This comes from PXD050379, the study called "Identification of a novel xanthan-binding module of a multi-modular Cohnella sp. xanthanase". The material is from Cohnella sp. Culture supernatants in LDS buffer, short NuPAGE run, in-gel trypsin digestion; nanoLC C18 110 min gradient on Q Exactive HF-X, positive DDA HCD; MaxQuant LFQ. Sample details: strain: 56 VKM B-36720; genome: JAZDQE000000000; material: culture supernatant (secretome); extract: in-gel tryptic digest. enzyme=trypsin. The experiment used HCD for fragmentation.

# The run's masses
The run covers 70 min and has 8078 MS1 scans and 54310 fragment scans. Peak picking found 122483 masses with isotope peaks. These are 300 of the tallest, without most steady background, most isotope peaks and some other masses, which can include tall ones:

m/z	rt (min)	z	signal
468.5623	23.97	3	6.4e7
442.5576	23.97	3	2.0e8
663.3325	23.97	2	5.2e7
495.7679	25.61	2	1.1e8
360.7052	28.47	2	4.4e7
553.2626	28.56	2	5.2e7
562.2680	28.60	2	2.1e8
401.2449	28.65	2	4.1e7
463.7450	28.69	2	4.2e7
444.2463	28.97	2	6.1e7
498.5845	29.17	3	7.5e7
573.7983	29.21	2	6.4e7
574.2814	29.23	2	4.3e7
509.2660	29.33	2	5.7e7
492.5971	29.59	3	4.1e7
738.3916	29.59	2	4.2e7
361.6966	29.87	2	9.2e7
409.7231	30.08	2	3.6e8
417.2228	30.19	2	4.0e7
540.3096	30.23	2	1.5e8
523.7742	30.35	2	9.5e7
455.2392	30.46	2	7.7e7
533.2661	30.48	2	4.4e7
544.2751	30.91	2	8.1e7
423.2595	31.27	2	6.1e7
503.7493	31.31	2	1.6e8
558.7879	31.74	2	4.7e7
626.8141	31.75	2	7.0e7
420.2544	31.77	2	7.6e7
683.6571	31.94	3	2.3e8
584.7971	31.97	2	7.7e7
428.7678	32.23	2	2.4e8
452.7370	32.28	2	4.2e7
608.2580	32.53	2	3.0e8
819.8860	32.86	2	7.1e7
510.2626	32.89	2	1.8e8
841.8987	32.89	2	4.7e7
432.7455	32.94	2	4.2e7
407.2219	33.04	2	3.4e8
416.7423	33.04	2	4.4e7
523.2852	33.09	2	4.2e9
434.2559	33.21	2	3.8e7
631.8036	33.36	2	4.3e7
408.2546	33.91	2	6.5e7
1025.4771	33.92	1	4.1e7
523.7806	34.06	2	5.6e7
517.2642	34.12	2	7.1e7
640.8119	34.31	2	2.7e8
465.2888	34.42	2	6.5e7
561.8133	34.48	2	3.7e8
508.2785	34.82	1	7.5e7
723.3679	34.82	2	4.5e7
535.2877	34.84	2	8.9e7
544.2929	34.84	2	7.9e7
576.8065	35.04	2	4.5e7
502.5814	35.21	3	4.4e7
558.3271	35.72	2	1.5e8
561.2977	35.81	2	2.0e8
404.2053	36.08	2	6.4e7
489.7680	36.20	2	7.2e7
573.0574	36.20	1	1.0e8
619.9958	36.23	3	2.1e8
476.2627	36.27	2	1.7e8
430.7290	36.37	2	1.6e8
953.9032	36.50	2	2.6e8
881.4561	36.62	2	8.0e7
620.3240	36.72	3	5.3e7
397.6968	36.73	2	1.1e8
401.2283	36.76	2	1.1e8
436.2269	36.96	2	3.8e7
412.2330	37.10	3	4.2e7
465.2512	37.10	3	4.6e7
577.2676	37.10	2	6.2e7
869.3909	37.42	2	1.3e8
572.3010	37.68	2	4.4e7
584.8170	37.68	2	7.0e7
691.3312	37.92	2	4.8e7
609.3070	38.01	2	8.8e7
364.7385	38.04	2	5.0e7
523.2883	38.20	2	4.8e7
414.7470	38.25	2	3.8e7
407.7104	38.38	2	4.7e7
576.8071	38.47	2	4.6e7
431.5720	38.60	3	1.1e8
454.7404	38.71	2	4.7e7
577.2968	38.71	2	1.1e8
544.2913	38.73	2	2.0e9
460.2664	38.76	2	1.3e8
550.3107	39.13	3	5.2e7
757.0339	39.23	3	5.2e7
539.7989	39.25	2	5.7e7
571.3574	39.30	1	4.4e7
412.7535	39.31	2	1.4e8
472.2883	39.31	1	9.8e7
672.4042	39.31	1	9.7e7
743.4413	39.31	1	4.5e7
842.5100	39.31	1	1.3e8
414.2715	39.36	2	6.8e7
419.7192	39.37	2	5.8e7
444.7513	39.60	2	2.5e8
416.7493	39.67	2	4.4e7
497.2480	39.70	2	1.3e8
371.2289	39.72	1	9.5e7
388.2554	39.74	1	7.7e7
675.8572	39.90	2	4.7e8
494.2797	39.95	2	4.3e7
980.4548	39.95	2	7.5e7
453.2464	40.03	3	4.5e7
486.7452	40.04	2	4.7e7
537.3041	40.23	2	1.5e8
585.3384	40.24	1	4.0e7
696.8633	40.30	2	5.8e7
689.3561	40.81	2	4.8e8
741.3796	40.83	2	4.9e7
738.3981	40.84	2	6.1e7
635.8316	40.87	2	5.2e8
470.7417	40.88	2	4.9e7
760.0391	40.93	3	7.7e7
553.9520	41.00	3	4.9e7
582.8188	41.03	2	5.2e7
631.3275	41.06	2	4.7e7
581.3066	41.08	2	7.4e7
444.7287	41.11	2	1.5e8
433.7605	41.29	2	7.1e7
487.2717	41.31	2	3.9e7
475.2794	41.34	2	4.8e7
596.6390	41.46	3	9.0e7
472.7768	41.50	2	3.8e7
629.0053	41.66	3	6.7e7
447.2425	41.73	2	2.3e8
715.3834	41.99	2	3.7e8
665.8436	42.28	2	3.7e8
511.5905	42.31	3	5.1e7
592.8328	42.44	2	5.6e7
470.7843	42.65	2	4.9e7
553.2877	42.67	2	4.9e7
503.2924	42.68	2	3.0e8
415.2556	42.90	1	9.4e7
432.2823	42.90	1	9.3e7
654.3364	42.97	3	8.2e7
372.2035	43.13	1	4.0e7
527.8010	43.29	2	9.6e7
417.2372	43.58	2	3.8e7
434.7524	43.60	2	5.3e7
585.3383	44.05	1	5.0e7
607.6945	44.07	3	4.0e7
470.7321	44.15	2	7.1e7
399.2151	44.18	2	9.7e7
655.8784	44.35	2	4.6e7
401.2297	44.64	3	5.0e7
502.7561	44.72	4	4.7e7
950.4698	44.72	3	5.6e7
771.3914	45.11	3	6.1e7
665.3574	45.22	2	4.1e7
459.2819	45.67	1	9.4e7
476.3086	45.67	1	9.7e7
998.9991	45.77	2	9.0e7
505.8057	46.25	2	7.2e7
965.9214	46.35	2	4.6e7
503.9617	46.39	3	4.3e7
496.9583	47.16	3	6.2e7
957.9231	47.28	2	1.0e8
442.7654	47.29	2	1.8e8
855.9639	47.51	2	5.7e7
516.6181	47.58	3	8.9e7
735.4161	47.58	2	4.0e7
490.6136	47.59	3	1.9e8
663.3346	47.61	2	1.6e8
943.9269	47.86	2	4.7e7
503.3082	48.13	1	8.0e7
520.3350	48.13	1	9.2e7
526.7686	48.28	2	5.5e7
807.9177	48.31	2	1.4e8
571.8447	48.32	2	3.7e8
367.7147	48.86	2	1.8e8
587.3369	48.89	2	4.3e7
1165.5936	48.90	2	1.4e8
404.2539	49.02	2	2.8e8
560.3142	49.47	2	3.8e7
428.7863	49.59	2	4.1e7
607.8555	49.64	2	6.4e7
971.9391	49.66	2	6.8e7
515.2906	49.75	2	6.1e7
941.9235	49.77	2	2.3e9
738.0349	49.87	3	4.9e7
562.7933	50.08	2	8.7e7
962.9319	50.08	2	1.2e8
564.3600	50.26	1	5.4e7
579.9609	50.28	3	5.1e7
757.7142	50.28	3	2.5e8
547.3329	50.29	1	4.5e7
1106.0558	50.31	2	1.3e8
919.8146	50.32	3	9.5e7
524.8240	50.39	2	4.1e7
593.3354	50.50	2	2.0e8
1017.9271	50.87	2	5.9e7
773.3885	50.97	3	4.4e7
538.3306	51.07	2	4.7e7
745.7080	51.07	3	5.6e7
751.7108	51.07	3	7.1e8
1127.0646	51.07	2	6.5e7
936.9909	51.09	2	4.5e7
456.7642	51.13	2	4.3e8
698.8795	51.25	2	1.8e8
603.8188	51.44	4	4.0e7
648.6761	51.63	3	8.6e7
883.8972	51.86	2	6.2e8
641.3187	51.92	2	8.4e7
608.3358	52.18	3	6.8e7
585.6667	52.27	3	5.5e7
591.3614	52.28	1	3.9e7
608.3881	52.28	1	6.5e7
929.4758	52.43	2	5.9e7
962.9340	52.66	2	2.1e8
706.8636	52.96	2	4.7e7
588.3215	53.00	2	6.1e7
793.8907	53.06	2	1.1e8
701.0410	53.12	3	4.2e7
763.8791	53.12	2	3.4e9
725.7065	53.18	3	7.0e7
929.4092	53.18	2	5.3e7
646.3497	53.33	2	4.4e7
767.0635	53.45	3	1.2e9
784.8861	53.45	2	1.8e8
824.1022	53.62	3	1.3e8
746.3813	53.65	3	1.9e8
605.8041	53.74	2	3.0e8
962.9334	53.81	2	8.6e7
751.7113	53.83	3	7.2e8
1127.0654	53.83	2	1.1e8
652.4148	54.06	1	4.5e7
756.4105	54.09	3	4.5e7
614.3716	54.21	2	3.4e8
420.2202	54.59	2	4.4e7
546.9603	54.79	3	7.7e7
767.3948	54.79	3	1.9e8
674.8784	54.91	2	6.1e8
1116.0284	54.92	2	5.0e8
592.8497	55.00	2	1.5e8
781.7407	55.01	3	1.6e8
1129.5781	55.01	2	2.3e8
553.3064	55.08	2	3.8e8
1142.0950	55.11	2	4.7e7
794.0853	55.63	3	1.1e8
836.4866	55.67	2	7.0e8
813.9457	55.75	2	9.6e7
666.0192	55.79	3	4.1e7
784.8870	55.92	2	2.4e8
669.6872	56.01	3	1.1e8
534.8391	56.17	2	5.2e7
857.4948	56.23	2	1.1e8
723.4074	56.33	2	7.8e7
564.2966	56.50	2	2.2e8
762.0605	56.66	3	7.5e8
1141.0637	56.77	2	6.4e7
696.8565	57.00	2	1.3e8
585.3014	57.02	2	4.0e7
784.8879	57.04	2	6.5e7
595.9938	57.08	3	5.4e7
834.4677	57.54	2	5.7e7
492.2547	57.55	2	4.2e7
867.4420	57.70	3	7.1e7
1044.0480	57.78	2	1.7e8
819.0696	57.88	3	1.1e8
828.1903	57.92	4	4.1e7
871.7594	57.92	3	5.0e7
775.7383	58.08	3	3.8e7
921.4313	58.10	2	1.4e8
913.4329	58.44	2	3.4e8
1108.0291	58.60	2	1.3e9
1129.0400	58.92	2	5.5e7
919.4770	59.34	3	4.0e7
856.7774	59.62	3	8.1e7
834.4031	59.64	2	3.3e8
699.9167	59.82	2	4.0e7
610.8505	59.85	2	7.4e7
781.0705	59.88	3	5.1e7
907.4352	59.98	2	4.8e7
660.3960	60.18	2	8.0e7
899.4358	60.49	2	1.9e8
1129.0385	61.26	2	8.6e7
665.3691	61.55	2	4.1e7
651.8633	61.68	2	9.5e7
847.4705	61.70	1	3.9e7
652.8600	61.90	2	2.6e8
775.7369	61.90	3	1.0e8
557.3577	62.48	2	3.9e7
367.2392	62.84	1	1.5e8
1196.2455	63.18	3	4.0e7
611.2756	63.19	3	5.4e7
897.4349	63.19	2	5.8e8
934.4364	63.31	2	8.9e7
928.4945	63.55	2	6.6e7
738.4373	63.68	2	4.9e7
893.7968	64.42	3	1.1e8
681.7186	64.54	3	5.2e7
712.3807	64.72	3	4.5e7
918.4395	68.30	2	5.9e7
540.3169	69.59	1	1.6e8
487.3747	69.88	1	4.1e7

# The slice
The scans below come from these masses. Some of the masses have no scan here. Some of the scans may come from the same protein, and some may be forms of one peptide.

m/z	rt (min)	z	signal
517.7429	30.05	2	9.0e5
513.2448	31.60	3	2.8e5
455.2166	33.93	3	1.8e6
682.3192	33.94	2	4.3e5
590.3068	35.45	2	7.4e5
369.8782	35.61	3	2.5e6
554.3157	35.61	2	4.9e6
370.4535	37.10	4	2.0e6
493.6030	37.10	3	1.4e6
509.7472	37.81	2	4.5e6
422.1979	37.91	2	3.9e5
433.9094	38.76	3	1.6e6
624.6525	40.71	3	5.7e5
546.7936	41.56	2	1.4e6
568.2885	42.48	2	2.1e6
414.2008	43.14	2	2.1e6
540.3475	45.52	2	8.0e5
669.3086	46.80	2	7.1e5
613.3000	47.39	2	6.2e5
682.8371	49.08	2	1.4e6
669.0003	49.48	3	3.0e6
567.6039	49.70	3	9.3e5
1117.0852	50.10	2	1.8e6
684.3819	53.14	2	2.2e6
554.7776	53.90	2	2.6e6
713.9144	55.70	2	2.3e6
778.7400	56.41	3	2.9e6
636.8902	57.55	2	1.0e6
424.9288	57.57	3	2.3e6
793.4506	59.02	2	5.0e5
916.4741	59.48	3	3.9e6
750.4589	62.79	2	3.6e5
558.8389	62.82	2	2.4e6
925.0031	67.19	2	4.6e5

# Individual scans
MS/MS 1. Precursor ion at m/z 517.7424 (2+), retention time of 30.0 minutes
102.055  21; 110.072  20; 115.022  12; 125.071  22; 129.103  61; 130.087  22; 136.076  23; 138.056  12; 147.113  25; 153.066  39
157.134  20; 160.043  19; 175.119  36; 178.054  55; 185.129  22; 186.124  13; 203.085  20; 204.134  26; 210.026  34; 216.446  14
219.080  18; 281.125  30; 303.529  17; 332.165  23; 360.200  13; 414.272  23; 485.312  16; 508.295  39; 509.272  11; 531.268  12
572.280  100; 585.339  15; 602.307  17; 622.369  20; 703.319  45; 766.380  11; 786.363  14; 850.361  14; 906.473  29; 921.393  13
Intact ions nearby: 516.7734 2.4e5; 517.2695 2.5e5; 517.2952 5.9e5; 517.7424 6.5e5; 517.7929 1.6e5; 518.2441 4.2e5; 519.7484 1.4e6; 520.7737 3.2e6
Explained peaks: 157.13 = a2 | 175.12 = y1 | 185.13 = b2 | 332.17 = b3 | 360.20 = y3 | 572.28 = y5 | 703.32 = y6 | 786.36 = y7-CH4SO | 850.36 = y7 | 921.39 = y8
Suggested sequence: IAM(+15.99)MPDNAR
Certainty: 0.99
From: Stage IV sporulation protein A (spoIVA, A0ABT6TF68, Cohnella hashimotonis)

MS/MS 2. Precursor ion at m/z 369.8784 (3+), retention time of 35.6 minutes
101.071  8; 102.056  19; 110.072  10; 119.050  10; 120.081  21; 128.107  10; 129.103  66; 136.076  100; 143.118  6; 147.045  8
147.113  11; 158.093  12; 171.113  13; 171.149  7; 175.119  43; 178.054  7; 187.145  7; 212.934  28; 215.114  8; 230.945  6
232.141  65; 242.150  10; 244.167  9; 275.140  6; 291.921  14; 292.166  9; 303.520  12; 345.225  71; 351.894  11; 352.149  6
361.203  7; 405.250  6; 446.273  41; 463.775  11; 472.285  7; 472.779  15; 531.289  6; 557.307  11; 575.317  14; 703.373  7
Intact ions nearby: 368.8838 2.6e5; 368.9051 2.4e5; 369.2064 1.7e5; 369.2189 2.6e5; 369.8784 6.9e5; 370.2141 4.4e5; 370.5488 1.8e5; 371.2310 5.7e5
Explained peaks: 101.07 = imm. Q | 102.06 = imm. E | 136.08 = imm. Y | 143.12 = int(LG-CO) | 158.09 = y1-NH3 | 171.11 = int(LG) | 175.12 = y1 | 215.11 = y2-NH3 | 232.14 = y2 | 242.15 = int(LQ) | 275.14 = b2-NH3 | 292.17 = b2 | 345.23 = y3 | 405.25 = b3 | 446.27 = y4 | 463.78 = y8-H2O++ | 472.78 = y8++ | 557.31 = y5-H2O | 575.32 = y5 | 703.37 = y6
Suggested sequence: YKLQETLGR
Certainty: 0.99
From: Stage IV sporulation protein A (spoIVA, A0ABT6TF68, Cohnella hashimotonis)

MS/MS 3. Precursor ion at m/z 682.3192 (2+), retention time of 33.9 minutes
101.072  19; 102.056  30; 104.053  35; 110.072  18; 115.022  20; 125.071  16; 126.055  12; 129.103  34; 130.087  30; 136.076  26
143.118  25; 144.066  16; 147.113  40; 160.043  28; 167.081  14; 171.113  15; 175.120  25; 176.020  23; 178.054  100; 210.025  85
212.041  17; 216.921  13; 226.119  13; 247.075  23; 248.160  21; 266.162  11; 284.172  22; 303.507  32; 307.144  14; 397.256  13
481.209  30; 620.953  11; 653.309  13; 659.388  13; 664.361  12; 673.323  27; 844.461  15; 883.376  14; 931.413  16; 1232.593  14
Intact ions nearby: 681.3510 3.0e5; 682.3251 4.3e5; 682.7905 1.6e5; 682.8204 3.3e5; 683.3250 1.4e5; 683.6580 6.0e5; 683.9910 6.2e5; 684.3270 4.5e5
Explained peaks: 102.06 = imm. E | 104.05 = imm. M | 110.07 = imm. H | 129.10 = y1-H2O | 130.09 = y1-NH3 | 136.08 = imm. Y | 147.11 = y1 | 247.08 = b2 | 266.16 = y2-H2O | 284.17 = y2 | 397.26 = y3 | 659.39 = y5 | 844.46 = y7 | 1232.59 = y11
Suggested sequence: MDGSENAYVIHK
Certainty: 0.99
From: succinate dehydrogenase (sdhA, A0ABT6TDD2, Cohnella hashimotonis)

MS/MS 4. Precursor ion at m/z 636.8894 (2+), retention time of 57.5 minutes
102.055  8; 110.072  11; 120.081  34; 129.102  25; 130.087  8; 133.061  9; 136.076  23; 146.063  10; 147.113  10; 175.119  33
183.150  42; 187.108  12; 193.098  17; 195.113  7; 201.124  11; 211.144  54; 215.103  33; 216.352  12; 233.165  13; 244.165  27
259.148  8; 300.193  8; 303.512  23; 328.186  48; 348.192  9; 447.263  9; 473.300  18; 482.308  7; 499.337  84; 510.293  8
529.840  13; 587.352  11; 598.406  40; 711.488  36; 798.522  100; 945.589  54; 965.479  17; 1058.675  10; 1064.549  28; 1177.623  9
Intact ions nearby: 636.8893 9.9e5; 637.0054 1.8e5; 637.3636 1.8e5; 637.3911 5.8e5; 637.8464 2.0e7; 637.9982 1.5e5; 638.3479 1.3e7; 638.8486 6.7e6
Explained peaks: 120.08 = imm. F | 175.12 = y1 | 187.11 = a2 | 201.12 = int(SL) | 215.10 = b2 | 300.19 = a3 | 328.19 = b3 | 348.19 = int(LFS) | 447.26 = int(FSLV) | 473.30 = y8++ | 482.31 = y4-NH3 | 499.34 = y4 | 529.84 = y9++ | 587.35 = y10++ | 598.41 = y5 | 711.49 = y6 | 798.52 = y7 | 945.59 = y8 | 1058.68 = y9
Suggested sequence: VDLFSLVPVKR
Certainty: 0.99
From: succinate dehydrogenase (sdhA, A0ABT6TDD2, Cohnella hashimotonis)

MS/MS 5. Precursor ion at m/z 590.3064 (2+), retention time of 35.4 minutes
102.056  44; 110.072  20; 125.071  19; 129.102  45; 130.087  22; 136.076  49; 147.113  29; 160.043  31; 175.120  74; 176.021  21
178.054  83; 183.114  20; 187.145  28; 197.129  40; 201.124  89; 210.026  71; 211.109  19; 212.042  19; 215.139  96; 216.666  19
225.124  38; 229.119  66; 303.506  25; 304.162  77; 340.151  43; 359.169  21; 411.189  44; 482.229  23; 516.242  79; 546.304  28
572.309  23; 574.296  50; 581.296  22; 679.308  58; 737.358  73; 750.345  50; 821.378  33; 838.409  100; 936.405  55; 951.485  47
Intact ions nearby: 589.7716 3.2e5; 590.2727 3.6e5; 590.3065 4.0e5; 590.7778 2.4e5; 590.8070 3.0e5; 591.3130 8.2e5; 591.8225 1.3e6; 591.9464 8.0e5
Explained peaks: 102.06 = a1 | 136.08 = imm. Y | 175.12 = y1 | 201.12 = a2 | 211.11 = b2-H2O | 229.12 = b2 | 574.30 = y5 | 581.30 = prec-H2O++ | 737.36 = y6 | 821.38 = y7-NH3 | 838.41 = y7 | 951.49 = y8
Suggested sequence: EVITYEQAAR
Certainty: 0.99
From: AAA family ATPase (KB449_31330, A0ABT6TTF9, Cohnella hashimotonis)

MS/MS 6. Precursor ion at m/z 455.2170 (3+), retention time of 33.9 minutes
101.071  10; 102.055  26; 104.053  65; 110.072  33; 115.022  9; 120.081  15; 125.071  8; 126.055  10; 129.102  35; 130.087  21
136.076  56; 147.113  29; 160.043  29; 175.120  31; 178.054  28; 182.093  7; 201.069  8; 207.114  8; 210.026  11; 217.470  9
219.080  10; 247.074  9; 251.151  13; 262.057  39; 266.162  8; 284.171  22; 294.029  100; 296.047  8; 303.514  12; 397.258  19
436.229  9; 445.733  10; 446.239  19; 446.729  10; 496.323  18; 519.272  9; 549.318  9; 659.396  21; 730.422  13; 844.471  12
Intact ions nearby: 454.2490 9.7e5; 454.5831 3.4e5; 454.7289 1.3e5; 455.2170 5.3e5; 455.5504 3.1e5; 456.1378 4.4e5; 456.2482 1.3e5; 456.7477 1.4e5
The same neutral mass as scan 3, at another charge and at about the same time. Recurring here: that scan's b2, y1, y2, y3, y5 and y7.
Explained peaks: 102.06 = imm. E | 104.05 = imm. M | 110.07 = imm. H | 129.10 = y1-H2O | 130.09 = y1-NH3 | 136.08 = imm. Y | 147.11 = y1 | 219.08 = a2 | 247.07 = b2 | 251.15 = int(IH) | 266.16 = y2-H2O | 284.17 = y2 | 397.26 = y3 | 496.32 = y4 | 659.40 = y5 | 730.42 = y6 | 844.47 = y7
Suggested sequence: MDGSENAYVIHK
Certainty: 0.99
From: succinate dehydrogenase (sdhA, A0ABT6TDD2, Cohnella hashimotonis)

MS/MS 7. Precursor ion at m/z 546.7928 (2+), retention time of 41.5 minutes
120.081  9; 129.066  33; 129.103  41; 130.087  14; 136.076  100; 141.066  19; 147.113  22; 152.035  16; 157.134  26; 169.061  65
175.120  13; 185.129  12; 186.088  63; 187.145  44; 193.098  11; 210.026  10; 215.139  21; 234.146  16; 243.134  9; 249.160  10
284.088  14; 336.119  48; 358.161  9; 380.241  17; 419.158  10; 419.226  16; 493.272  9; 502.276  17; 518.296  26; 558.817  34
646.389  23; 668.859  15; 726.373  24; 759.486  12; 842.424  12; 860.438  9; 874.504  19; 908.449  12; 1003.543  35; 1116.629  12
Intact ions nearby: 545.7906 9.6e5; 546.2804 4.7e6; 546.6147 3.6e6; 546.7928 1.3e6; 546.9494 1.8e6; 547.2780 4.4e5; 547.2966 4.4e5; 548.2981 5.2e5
Explained peaks: 120.08 = imm. F | 129.10 = y1-H2O | 130.09 = y1-NH3 | 147.11 = y1 | 157.13 = a2 | 185.13 = b2 | 908.45 = y8
Suggested sequence: ALNVQSEFGK
Certainty: 0.35
From: CDP-diacylglycerol--serine O-phosphatidyltransferase (pssA, A0ABT6TBX4, Cohnella hashimotonis), if the peptide is right

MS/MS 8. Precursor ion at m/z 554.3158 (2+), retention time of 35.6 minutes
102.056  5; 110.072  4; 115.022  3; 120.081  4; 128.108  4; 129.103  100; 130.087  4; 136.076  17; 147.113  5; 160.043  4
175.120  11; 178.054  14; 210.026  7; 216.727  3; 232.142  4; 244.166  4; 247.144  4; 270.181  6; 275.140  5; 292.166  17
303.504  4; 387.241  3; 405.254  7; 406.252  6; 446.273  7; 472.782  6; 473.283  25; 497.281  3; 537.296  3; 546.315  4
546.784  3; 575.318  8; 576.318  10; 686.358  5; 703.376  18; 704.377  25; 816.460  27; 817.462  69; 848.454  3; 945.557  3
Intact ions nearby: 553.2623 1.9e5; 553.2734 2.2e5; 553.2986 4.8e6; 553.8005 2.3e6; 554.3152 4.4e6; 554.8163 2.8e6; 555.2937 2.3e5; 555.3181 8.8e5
Same neutral mass as scan 2, in a different charge state and at about the same time. Shared peaks include scan 2's b2, b3, y1, y2, y4, y5, y6 and y8++.
Explained peaks: 102.06 = imm. E | 136.08 = imm. Y | 175.12 = y1 | 232.14 = y2 | 275.14 = b2-NH3 | 292.17 = b2 | 387.24 = b3-H2O | 405.25 = b3 | 446.27 = y4 | 472.78 = y8++ | 575.32 = y5 | 703.38 = y6 | 816.46 = y7
Suggested sequence: YKLQETLGR
Certainty: 0.99
From: Stage IV sporulation protein A (spoIVA, A0ABT6TF68, Cohnella hashimotonis)

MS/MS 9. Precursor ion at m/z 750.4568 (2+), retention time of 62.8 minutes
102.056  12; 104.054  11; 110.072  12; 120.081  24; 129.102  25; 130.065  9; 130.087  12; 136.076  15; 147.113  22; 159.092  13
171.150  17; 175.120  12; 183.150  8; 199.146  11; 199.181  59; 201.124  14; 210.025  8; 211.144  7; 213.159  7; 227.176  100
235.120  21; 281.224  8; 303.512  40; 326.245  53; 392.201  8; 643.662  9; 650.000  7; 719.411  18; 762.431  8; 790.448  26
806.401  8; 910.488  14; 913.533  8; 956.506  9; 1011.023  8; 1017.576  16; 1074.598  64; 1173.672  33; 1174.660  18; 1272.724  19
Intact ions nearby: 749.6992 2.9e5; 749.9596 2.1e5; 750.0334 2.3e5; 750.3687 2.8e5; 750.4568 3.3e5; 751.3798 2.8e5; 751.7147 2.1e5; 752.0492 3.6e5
Explained peaks: 104.05 = imm. M | 129.10 = y1-H2O | 130.09 = y1-NH3 | 147.11 = y1 | 171.15 = int(VV-CO) | 199.15 = int(VV) | 199.18 = a2 | 201.12 = int(TV) | 213.16 = int(IV) | 227.18 = b2 | 326.25 = b3 | 719.41 = y7 | 790.45 = y8 | 1017.58 = y11 | 1074.60 = y12 | 1173.67 = y13 | 1272.72 = y14
Suggested sequence: IIVVGGGLAGLMATVK isolated at M+1
Certainty: 0.90
From: succinate dehydrogenase (sdhA, A0ABT6TDD2, Cohnella hashimotonis)

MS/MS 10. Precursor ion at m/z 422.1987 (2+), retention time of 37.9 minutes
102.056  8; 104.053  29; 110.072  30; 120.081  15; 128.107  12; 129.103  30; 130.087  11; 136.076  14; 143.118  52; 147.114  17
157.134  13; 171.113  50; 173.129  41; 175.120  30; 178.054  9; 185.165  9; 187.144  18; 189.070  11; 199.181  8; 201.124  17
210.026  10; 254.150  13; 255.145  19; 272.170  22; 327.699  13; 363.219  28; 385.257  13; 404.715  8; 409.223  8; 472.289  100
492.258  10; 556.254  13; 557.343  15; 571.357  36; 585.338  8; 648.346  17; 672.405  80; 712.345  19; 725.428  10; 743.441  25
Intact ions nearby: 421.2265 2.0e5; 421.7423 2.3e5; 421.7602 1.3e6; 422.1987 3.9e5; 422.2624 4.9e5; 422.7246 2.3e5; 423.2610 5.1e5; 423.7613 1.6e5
Explained peaks: 104.05 = imm. M | 120.08 = imm. F | 175.12 = y1 | 189.07 = b2 | 409.22 = y3 | 492.26 = y4-CH4SO | 556.25 = y4 | 648.35 = y6-CH4SO | 712.35 = y6
Suggested sequence: MGVM(+15.99)FSR
Certainty: 0.90
From: succinate dehydrogenase (sdhA, A0ABT6TDD2, Cohnella hashimotonis)

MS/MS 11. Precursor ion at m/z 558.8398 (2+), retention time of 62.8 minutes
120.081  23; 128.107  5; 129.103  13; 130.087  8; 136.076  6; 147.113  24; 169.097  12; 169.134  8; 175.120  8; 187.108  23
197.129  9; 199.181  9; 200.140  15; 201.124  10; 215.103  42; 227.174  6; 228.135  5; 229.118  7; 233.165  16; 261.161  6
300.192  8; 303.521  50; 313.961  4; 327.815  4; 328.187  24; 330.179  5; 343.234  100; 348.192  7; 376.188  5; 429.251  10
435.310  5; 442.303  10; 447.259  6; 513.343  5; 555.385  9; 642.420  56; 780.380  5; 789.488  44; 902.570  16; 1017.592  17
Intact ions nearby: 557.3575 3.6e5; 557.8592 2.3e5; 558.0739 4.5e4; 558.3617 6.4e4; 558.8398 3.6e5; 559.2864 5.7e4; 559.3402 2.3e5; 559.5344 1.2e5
Against scan 4, the neutral mass is about 156.10 Da lighter. The peaks in common include scan 4's b2 and b3. Moved by the same mass: scan 4's y4 to 343.23 (y3 here), y5 to 442.30 (y4 here), y6 to 555.39 (y5 here), y7 to 642.42 (y6 here), y8 to 789.49 (y7 here).
Explained peaks: 120.08 = imm. F | 129.10 = y1-H2O | 130.09 = y1-NH3 | 147.11 = y1 | 169.13 = int(VP-CO) | 187.11 = a2 | 197.13 = int(VP) | 201.12 = int(SL) | 215.10 = b2 | 229.12 = int(DL) | 233.17 = int(LF-CO) | 261.16 = int(LF) | 300.19 = a3 | 328.19 = b3 | 330.18 = int(LFS-H2O) | 343.23 = y3 | 348.19 = int(LFS) | 376.19 = int(DLF) | 442.30 = y4 | 447.26 = int(FSLV) | 555.39 = y5 | 642.42 = y6 | 789.49 = y7 | 902.57 = y8 | 1017.59 = y9
Suggested sequence: VDLFSLVPVK
Certainty: 0.99
From: succinate dehydrogenase (sdhA, A0ABT6TDD2, Cohnella hashimotonis)

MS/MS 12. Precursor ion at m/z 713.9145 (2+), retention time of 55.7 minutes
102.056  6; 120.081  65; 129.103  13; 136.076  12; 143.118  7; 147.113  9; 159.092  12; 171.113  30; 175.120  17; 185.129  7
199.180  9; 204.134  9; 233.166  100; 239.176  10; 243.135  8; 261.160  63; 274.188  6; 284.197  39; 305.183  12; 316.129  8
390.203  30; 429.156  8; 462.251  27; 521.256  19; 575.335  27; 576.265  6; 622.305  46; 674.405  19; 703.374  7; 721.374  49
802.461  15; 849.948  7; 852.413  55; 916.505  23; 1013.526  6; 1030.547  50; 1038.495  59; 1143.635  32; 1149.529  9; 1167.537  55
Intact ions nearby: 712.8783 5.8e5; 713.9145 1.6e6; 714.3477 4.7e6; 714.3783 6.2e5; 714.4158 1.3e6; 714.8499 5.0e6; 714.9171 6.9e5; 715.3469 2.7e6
Explained peaks: 143.12 = a2 | 171.11 = b2 | 175.12 = y1 | 274.19 = y2 | 284.20 = b3 | 462.25 = y4 | 575.34 = y5 | 674.41 = y6 | 802.46 = y7 | 916.51 = y8 | 1013.53 = y9-NH3 | 1030.55 = y9 | 1143.64 = y10
Suggested sequence: VAILNNQVLGMVR
Certainty: 0.99
From: Acetolactate synthase (ilvB, A0ABT6TK06, Cohnella hashimotonis)

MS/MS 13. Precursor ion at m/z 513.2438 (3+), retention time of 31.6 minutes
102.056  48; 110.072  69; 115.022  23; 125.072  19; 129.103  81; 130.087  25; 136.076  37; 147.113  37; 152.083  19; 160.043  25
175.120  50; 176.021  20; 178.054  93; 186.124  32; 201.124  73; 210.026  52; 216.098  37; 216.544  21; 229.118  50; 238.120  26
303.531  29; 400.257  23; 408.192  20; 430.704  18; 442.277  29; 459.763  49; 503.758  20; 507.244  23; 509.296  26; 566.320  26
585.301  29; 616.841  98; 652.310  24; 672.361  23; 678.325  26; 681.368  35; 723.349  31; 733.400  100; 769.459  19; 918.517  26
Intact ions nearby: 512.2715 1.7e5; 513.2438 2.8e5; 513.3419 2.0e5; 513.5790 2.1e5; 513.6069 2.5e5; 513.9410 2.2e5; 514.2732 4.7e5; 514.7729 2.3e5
Explained peaks: none made
Suggested sequence: not identified

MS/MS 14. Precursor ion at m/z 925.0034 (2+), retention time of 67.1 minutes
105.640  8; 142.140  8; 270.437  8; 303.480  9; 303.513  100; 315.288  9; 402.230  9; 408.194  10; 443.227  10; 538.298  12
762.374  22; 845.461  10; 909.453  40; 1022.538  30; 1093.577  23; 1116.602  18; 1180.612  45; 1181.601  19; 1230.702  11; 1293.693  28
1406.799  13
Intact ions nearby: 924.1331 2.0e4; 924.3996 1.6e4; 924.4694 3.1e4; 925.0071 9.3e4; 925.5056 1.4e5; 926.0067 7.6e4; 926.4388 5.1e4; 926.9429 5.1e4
Explained peaks: 443.23 = b5 | 538.30 = b6-H2O | 845.46 = y9-CH4SO | 909.45 = y9 | 1022.54 = y10 | 1093.58 = y11 | 1180.61 = y12 | 1293.69 = y13
Suggested sequence: LGANSLLSAIFGGM(+15.99)VTGPK
Certainty: 0.90
From: succinate dehydrogenase (sdhA, A0ABT6TDD2, Cohnella hashimotonis)

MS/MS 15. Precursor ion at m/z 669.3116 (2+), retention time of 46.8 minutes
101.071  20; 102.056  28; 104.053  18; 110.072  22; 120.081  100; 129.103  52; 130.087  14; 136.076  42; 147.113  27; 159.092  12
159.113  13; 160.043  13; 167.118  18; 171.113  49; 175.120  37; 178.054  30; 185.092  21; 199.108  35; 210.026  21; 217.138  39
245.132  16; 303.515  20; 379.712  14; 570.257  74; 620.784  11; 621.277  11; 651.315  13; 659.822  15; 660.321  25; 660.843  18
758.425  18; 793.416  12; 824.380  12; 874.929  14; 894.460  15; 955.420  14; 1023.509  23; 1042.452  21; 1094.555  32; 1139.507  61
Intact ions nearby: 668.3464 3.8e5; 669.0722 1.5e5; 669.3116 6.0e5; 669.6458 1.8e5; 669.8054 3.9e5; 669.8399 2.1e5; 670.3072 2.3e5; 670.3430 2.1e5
Explained peaks: 102.06 = imm. E | 104.05 = imm. M | 136.08 = imm. Y | 171.11 = a2 | 175.12 = y1 | 199.11 = b2 | 570.26 = y9++ | 620.78 = y10++ | 824.38 = y6 | 955.42 = y7 | 1042.45 = y8 | 1139.51 = y9
Suggested sequence: PTPSMEDYLER
Certainty: 0.95
From: HTH-type transcriptional regulator MntR (mntR, A0ABT6TGA8, Cohnella hashimotonis)

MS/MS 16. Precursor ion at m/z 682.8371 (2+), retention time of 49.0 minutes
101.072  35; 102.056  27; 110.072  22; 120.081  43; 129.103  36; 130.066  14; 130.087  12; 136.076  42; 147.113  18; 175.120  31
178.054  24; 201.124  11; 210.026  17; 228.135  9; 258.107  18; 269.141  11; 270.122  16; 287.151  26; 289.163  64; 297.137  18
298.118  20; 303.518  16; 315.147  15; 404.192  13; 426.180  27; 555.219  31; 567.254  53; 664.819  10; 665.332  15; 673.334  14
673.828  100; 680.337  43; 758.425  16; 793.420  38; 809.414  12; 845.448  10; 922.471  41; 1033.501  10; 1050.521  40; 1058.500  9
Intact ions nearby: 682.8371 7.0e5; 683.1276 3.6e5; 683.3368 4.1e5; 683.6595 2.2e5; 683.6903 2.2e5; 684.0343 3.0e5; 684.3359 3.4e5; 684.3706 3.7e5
Explained peaks: 101.07 = a1 | 102.06 = imm. E | 136.08 = imm. Y | 175.12 = y1 | 258.11 = int(QE) | 287.15 = a2 | 289.16 = y2 | 297.14 = b2-H2O | 298.12 = b2-NH3 | 315.15 = b2 | 404.19 = y3 | 426.18 = b3-NH3 | 555.22 = b4-NH3 | 567.25 = y4 | 673.83 = prec-H2O++ | 680.34 = y5 | 793.42 = y6 | 922.47 = y7 | 1033.50 = y8-NH3 | 1050.52 = y8 | 1058.50 = b8-H2O
Suggested sequence: QWQELIYDNR
Certainty: 0.99
From: Acetolactate synthase (ilvB, A0ABT6TK06, Cohnella hashimotonis)

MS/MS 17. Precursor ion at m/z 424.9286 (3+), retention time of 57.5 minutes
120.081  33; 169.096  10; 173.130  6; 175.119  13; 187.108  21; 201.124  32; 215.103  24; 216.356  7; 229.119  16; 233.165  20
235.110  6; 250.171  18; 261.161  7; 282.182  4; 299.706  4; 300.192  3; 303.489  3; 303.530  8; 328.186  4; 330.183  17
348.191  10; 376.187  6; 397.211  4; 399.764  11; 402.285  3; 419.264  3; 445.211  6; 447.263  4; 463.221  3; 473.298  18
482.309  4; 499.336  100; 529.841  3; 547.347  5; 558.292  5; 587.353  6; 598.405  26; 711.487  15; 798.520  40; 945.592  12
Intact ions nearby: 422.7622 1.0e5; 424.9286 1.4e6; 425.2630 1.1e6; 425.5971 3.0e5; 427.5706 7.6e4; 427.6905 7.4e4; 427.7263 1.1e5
Same neutral mass as scan 4, at another charge and at about the same time. Recurring here: that scan's y4, y5, y6, y7, y8, y8++, y9++ and y10++.
Explained peaks: 120.08 = imm. F | 173.13 = int(SL-CO) | 175.12 = y1 | 187.11 = a2 | 201.12 = int(SL) | 215.10 = b2 | 229.12 = int(DL) | 233.17 = int(LF-CO) | 235.11 = int(FS) | 250.17 = y4++ | 261.16 = int(LF) | 299.71 = y5++ | 300.19 = a3 | 328.19 = b3 | 330.18 = int(LFS-H2O) | 348.19 = int(LFS) | 376.19 = int(DLF) | 399.76 = y7++ | 402.29 = y3 | 447.26 = int(FSLV) | 463.22 = int(DLFS) | 473.30 = y8++ | 482.31 = y4-NH3 | 499.34 = y4 | 529.84 = y9++ | 587.35 = y10++ | 598.41 = y5 | 711.49 = y6 | 798.52 = y7 | 945.59 = y8
Suggested sequence: VDLFSLVPVKR
Certainty: 0.99
From: succinate dehydrogenase (sdhA, A0ABT6TDD2, Cohnella hashimotonis)

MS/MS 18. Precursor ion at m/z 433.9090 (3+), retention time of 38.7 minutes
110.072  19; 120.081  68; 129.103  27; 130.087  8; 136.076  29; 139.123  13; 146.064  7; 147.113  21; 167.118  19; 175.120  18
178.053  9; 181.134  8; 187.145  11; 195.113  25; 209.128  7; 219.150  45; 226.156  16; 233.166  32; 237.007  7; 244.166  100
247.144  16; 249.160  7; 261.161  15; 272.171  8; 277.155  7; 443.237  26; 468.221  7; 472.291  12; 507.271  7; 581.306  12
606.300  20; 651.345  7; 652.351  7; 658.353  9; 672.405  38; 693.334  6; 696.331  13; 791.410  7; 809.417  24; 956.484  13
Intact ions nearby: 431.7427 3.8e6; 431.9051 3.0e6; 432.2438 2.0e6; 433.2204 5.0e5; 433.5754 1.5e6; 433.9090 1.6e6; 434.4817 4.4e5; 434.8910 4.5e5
Explained peaks: 110.07 = imm. H | 120.08 = imm. F | 129.10 = y1-H2O | 130.09 = y1-NH3 | 147.11 = y1 | 219.15 = a2 | 226.16 = y2-H2O | 244.17 = y2 | 247.14 = b2 | 468.22 = int(SHKD)
Suggested sequence: VFLDLSHKDPK isolated at M+1
Certainty: 0.55
From: succinate dehydrogenase (sdhA, A0ABT6TDD2, Cohnella hashimotonis), if the peptide is right

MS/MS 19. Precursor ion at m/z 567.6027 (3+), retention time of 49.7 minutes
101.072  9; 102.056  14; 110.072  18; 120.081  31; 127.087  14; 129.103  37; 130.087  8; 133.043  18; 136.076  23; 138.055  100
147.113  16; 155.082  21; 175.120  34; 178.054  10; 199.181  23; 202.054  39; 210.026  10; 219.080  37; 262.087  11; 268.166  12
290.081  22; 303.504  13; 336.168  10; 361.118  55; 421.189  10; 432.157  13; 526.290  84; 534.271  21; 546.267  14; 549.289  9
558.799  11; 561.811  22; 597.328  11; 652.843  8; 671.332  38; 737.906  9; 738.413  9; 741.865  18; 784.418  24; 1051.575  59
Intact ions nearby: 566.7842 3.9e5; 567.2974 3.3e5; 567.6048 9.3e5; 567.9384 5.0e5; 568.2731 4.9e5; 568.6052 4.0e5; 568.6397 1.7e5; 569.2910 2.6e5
Explained peaks: 102.06 = imm. E | 110.07 = imm. H | 133.04 = imm. C(cam) | 155.08 = b2-CH4SO | 175.12 = y1 | 219.08 = b2 | 262.09 = int(C(+57.02)E-CO) | 268.17 = int(PGI) | 290.08 = int(C(+57.02)E) | 336.17 = y5++ | 361.12 = int(C(+57.02)EA) | 421.19 = y3 | 432.16 = int(C(+57.02)EAA) | 526.29 = y9++ | 534.27 = y4 | 546.27 = prec-CH4SO+++ | 561.81 = y10++ | 597.33 = y11++ | 652.84 = y12-H2O++ | 671.33 = y5 | 741.87 = y13++ | 784.42 = y6 | 1051.58 = y9
Suggested sequence: AM(+15.99)C(+57.02)EAAPGIIHLMDR
Certainty: 0.99
From: succinate dehydrogenase (sdhA, A0ABT6TDD2, Cohnella hashimotonis)

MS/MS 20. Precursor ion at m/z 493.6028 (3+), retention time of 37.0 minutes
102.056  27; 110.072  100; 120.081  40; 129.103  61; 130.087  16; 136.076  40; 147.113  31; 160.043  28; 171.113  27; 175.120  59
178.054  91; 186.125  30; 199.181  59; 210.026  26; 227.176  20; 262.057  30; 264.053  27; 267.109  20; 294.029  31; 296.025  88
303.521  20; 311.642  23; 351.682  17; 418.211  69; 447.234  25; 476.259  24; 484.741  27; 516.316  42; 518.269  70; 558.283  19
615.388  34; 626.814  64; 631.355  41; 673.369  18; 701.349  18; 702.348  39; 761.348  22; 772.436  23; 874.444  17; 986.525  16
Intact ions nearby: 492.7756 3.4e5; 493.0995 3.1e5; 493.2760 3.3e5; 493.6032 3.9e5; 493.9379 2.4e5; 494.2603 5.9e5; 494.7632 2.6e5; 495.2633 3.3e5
Explained peaks: 102.06 = imm. E | 110.07 = imm. H | 120.08 = imm. F | 199.18 = a2 | 227.18 = b2 | 418.21 = y11+++ | 447.23 = y4 | 518.27 = y5 | 558.28 = y10++ | 626.81 = y11++ | 631.36 = y6 | 986.53 = y9
Suggested sequence: IIHEAFHIANSGR(+14.02)
Certainty: 0.55
From: Acetolactate synthase (ilvB, A0ABT6TK06, Cohnella hashimotonis), if the peptide is right

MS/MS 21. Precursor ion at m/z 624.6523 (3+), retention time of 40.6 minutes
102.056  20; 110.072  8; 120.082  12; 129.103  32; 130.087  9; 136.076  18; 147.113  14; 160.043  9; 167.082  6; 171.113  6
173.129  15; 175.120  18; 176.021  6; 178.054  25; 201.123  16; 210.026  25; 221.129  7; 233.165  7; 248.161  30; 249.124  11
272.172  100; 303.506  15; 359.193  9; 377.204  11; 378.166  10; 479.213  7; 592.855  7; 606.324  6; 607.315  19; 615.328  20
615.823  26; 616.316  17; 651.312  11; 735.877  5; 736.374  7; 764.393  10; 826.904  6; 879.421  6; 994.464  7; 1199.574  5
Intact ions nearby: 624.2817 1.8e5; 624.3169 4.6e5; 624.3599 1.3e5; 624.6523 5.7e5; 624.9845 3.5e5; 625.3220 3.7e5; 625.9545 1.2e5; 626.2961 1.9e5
Explained peaks: 102.06 = imm. E | 110.07 = imm. H | 136.08 = imm. Y | 173.13 = a2 | 175.12 = y1 | 201.12 = b2 | 272.17 = y2 | 651.31 = y5 | 735.88 = y13++ | 736.37 = y13++ isotope | 764.39 = y6 | 826.90 = y15-H2O++ | 879.42 = y16++ | 994.46 = b10
Suggested sequence: LSEAPSHGQSIITYDPR isolated at M+1
Certainty: 0.99
From: AAA family ATPase (KB449_31330, A0ABT6TTF9, Cohnella hashimotonis)

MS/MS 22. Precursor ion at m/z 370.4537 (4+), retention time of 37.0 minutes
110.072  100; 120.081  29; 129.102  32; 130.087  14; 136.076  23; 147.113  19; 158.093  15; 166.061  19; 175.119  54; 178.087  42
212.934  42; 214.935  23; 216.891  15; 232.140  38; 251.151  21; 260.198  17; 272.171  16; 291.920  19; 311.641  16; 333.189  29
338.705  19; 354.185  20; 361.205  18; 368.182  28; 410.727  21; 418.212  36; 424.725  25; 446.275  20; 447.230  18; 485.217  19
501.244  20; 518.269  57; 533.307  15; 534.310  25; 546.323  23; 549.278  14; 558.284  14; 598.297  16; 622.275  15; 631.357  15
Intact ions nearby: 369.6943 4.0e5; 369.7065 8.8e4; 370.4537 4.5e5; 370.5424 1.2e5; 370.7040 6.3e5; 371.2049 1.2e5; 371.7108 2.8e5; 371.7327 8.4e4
Explained peaks: none made
Suggested sequence: unknown

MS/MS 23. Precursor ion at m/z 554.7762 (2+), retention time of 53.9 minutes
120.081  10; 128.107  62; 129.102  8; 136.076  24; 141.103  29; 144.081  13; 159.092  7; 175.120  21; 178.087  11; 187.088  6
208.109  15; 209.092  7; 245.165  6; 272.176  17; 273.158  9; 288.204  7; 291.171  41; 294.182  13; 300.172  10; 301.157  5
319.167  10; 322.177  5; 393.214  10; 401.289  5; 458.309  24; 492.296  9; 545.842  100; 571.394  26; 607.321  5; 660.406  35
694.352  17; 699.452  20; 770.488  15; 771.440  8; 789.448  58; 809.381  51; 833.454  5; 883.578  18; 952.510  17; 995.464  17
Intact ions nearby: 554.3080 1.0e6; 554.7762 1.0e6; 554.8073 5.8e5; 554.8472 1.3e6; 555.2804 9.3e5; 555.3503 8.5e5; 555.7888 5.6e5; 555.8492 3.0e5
Explained peaks: 120.08 = imm. F | 159.09 = imm. W | 175.12 = y1 | 272.18 = a2 | 300.17 = b2 | 492.30 = y4 | 607.32 = y5 | 694.35 = y6 | 809.38 = y7 | 995.46 = y8
Suggested sequence: IWDSDIFGR
Certainty: 0.99
From: Stage IV sporulation protein A (spoIVA, A0ABT6TF68, Cohnella hashimotonis)

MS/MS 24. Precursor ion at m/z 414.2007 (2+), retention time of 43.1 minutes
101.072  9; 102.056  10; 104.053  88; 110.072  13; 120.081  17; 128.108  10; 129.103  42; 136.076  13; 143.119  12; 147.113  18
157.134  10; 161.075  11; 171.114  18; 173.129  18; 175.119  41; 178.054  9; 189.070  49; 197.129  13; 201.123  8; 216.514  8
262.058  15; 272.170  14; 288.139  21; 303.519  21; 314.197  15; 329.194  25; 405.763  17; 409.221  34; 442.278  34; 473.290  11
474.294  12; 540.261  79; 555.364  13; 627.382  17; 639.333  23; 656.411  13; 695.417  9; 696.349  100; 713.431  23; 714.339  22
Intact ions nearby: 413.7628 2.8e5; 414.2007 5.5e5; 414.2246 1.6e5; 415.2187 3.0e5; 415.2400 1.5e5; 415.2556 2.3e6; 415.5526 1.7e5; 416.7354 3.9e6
Relative to scan 10, this peptide measures about 16.00 Da lighter. Shared peaks include that scan's b2, y1 and y3. Shifted by that mass: that scan's y4 to 540.26, y6 to 696.35.
Explained peaks: 104.05 = imm. M | 120.08 = imm. F | 161.08 = a2 | 175.12 = y1 | 189.07 = b2 | 288.14 = b3 | 409.22 = y3 | 540.26 = y4 | 639.33 = y5 | 696.35 = y6
Suggested sequence: MGVMFSR
Certainty: 0.99
From: succinate dehydrogenase (sdhA, A0ABT6TDD2, Cohnella hashimotonis)

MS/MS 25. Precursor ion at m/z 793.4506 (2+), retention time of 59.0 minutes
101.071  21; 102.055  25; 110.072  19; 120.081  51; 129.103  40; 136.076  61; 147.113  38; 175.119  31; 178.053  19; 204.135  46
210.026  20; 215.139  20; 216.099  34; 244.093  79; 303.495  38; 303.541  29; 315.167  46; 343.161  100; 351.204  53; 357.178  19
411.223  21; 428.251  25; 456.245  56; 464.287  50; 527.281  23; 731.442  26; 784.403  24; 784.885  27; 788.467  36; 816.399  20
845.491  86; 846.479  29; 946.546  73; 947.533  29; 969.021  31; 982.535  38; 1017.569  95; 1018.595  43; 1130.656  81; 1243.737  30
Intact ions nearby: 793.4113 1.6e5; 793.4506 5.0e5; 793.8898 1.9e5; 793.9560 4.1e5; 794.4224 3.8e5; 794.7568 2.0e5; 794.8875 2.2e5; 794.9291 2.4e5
Explained peaks: 120.08 = imm. F | 129.10 = y1-H2O | 147.11 = y1 | 204.14 = y2 | 216.10 = a3 | 244.09 = b3 | 315.17 = a4 | 343.16 = b4 | 351.20 = y3 | 428.25 = a5 | 456.25 = b5 | 464.29 = y4 | 731.44 = y7 | 788.47 = y8 | 845.49 = y9 | 946.55 = y10 | 1017.57 = y11 | 1130.66 = y12 | 1243.74 = y13
Suggested sequence: GDAVILATGGPGIIFGK
Certainty: 0.99
From: succinate dehydrogenase (sdhA, A0ABT6TDD2, Cohnella hashimotonis)

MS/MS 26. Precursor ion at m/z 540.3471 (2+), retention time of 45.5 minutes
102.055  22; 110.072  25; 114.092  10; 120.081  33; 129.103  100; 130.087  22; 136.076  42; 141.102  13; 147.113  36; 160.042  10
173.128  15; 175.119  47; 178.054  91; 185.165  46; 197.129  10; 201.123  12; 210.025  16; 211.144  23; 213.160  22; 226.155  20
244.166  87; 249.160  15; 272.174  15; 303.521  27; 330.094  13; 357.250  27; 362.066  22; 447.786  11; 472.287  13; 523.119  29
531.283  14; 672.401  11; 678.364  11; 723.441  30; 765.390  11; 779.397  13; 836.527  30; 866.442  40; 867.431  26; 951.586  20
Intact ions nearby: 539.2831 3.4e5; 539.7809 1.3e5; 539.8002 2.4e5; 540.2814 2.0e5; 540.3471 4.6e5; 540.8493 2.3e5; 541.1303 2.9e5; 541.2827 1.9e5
Explained peaks: 129.10 = y1-H2O | 130.09 = y1-NH3 | 147.11 = y1 | 226.16 = y2-H2O | 244.17 = y2 | 357.25 = y3 | 447.79 = y8++ | 723.44 = b7 | 836.53 = b8 | 951.59 = y9
Suggested sequence: KGPVLIDIPK
Certainty: 0.99
From: Acetolactate synthase (ilvB, A0ABT6TK06, Cohnella hashimotonis)

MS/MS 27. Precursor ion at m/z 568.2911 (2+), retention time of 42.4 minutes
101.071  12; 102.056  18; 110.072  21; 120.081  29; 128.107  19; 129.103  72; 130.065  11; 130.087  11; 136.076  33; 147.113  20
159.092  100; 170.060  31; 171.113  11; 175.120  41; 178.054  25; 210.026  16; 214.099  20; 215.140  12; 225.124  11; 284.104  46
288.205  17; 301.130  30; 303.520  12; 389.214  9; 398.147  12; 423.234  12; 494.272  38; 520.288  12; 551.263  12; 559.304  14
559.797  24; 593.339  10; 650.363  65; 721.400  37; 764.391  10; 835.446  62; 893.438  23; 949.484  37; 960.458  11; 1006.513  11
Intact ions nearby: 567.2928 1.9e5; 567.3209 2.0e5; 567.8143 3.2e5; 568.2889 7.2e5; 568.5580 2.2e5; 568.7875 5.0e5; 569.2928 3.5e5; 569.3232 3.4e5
Explained peaks: 120.08 = imm. F | 159.09 = imm. W | 171.11 = int(VA) | 175.12 = y1 | 284.10 = b2-NH3 | 301.13 = b2 | 398.15 = b3-NH3 | 423.23 = y3 | 494.27 = y4 | 593.34 = y5 | 650.36 = y6 | 721.40 = y7 | 835.45 = y8 | 949.48 = y9
Suggested sequence: WNNAGVAFTR
Certainty: 0.99
From: succinate dehydrogenase (sdhA, A0ABT6TDD2, Cohnella hashimotonis)

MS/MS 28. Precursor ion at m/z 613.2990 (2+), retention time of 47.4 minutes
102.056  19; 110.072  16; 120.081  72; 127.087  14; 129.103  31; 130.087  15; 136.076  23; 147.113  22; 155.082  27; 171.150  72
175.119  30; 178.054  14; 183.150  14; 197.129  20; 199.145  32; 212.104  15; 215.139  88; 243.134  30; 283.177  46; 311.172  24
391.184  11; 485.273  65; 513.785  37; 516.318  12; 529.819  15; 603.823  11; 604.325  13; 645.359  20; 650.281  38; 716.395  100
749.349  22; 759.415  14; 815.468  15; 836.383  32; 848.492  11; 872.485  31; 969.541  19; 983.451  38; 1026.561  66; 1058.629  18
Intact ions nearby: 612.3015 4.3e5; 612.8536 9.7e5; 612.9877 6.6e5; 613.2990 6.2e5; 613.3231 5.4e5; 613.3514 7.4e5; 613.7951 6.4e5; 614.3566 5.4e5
Explained peaks: 102.06 = a1 | 120.08 = imm. F | 129.10 = y1-H2O | 130.09 = y1-NH3 | 147.11 = y1 | 215.14 = a2 | 243.13 = b2 | 391.18 = y3 | 650.28 = y5 | 749.35 = y6 | 836.38 = y7 | 983.45 = y8
Suggested sequence: EIFSVC(+57.02)VDQ(+0.98)K
Certainty: 0.98
From: succinate dehydrogenase (sdhA, A0ABT6TDD2, Cohnella hashimotonis)

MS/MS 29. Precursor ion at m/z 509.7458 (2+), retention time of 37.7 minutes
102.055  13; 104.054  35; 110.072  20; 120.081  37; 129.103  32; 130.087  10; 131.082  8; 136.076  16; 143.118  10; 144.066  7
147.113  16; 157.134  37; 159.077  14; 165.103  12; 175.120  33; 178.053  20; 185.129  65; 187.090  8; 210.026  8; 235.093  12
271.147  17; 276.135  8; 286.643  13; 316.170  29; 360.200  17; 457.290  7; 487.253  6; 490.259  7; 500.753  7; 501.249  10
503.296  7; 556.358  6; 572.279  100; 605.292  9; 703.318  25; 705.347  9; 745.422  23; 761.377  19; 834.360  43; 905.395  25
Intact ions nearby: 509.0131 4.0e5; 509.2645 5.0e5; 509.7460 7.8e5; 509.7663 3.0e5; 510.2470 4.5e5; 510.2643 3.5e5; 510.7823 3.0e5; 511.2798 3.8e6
Compared with scan 1, the neutral mass is about 15.99 Da lighter. Shared peaks include that scan's b2, y1, y3, y5 and y6. Shifted by that mass: that scan's b3 to 316.17, y7 to 834.36, y8 to 905.40.
Explained peaks: 104.05 = imm. M | 157.13 = a2 | 175.12 = y1 | 185.13 = b2 | 286.64 = y5++ | 316.17 = b3 | 360.20 = y3 | 572.28 = y5 | 703.32 = y6 | 834.36 = y7 | 905.40 = y8
Suggested sequence: IAMMPDNAR
Certainty: 0.99
From: Stage IV sporulation protein A (spoIVA, A0ABT6TF68, Cohnella hashimotonis)

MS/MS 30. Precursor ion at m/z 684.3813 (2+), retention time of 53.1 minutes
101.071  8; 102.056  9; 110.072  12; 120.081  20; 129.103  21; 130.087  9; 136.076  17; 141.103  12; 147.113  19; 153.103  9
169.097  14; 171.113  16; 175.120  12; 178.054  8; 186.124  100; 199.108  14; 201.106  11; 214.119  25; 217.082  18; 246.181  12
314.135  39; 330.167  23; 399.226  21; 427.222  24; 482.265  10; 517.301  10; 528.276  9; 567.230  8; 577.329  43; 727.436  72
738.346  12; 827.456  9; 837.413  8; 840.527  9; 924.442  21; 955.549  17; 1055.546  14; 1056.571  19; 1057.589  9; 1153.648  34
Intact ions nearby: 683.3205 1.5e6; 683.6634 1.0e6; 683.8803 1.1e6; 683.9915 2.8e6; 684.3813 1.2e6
Explained peaks: 129.10 = y1-H2O | 130.09 = y1-NH3 | 147.11 = y1 | 171.11 = int(PT-CO) | 186.12 = a2 | 199.11 = int(PT) | 214.12 = b2 | 217.08 = int(TD) | 246.18 = y2 | 314.14 = int(PTD) | 330.17 = int(TDI) | 427.22 = int(PTDI) | 482.27 = int(PIVGD) | 517.30 = y5 | 577.33 = y11++ | 727.44 = y7 | 840.53 = y8 | 955.55 = y9 | 1153.65 = y11
Suggested sequence: NVPTDIPIVGDVK isolated at M+1
Certainty: 0.98
From: Acetolactate synthase (ilvB, A0ABT6TK06, Cohnella hashimotonis)

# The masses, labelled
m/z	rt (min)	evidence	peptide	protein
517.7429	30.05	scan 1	IAM(+15.99)MPDNAR	spoIVA
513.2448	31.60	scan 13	unassigned	-
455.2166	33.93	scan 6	MDGSENAYVIHK	sdhA
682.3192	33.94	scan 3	MDGSENAYVIHK	sdhA
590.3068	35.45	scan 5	EVITYEQAAR	AAA family ATPase (A0ABT6TTF9)
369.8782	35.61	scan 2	YKLQETLGR	spoIVA
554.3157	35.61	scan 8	YKLQETLGR	spoIVA
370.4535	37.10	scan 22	unassigned	-
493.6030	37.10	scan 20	IIHEAFHIANSGR(+14.02) (uncertain)	ilvB, if the peptide is right
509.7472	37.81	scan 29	IAMMPDNAR	spoIVA
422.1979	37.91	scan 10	MGVM(+15.99)FSR	sdhA
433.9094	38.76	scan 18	VFLDLSHKDPK isolated at M+1 (uncertain)	sdhA, if the peptide is right
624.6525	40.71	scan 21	LSEAPSHGQSIITYDPR isolated at M+1	AAA family ATPase (A0ABT6TTF9)
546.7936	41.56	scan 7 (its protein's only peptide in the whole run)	ALNVQSEFGK (only a guess)	pssA, if the peptide is right (rests on one peptide)
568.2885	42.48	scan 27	WNNAGVAFTR	sdhA
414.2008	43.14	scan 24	MGVMFSR	sdhA
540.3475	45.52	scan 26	KGPVLIDIPK	ilvB
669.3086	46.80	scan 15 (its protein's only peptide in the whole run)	PTPSMEDYLER	mntR (rests on one peptide)
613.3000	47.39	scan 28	EIFSVC(+57.02)VDQ(+0.98)K	sdhA
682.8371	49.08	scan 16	QWQELIYDNR	ilvB
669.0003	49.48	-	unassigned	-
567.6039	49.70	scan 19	AM(+15.99)C(+57.02)EAAPGIIHLMDR	sdhA
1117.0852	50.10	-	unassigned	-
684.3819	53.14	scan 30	NVPTDIPIVGDVK isolated at M+1	ilvB
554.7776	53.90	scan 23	IWDSDIFGR	spoIVA
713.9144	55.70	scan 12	VAILNNQVLGMVR	ilvB
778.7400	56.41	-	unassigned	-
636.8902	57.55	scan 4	VDLFSLVPVKR	sdhA
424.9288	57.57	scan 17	VDLFSLVPVKR	sdhA
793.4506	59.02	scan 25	GDAVILATGGPGIIFGK	sdhA
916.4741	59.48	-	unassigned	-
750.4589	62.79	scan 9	IIVVGGGLAGLMATVK isolated at M+1	sdhA
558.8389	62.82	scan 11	VDLFSLVPVK	sdhA
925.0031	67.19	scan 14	LGANSLLSAIFGGM(+15.99)VTGPK	sdhA

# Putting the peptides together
- Scans 1, 2, 8, 23 and 29: 3 peptides of Stage IV sporulation protein A (spoIVA, A0ABT6TF68, Cohnella hashimotonis). These scans cover residues 439-447 and 461-478 of its 492 residues.
- Scans 3, 4, 6, 9, 10, 11, 14, 17, 19, 24, 25, 27 and 28: 10 peptides of succinate dehydrogenase (sdhA, A0ABT6TDD2, Cohnella hashimotonis). These scans cover residues 6-21, 29-39, 84-105, 189-205, 291-300, 387-405, 442-453 and 497-506 of its 585 residues. Scan 18 may belong here too.
- Scans 5 and 21: 2 peptides of AAA family ATPase (KB449_31330, A0ABT6TTF9, Cohnella hashimotonis). These scans cover residues 219-235 and 248-257 of its 257 residues.
- Scans 12, 16, 26 and 30: 4 peptides of Acetolactate synthase (ilvB, A0ABT6TK06, Cohnella hashimotonis). These scans cover residues 174-183, 331-343 and 482-504 of its 581 residues. Scan 20 may belong here too.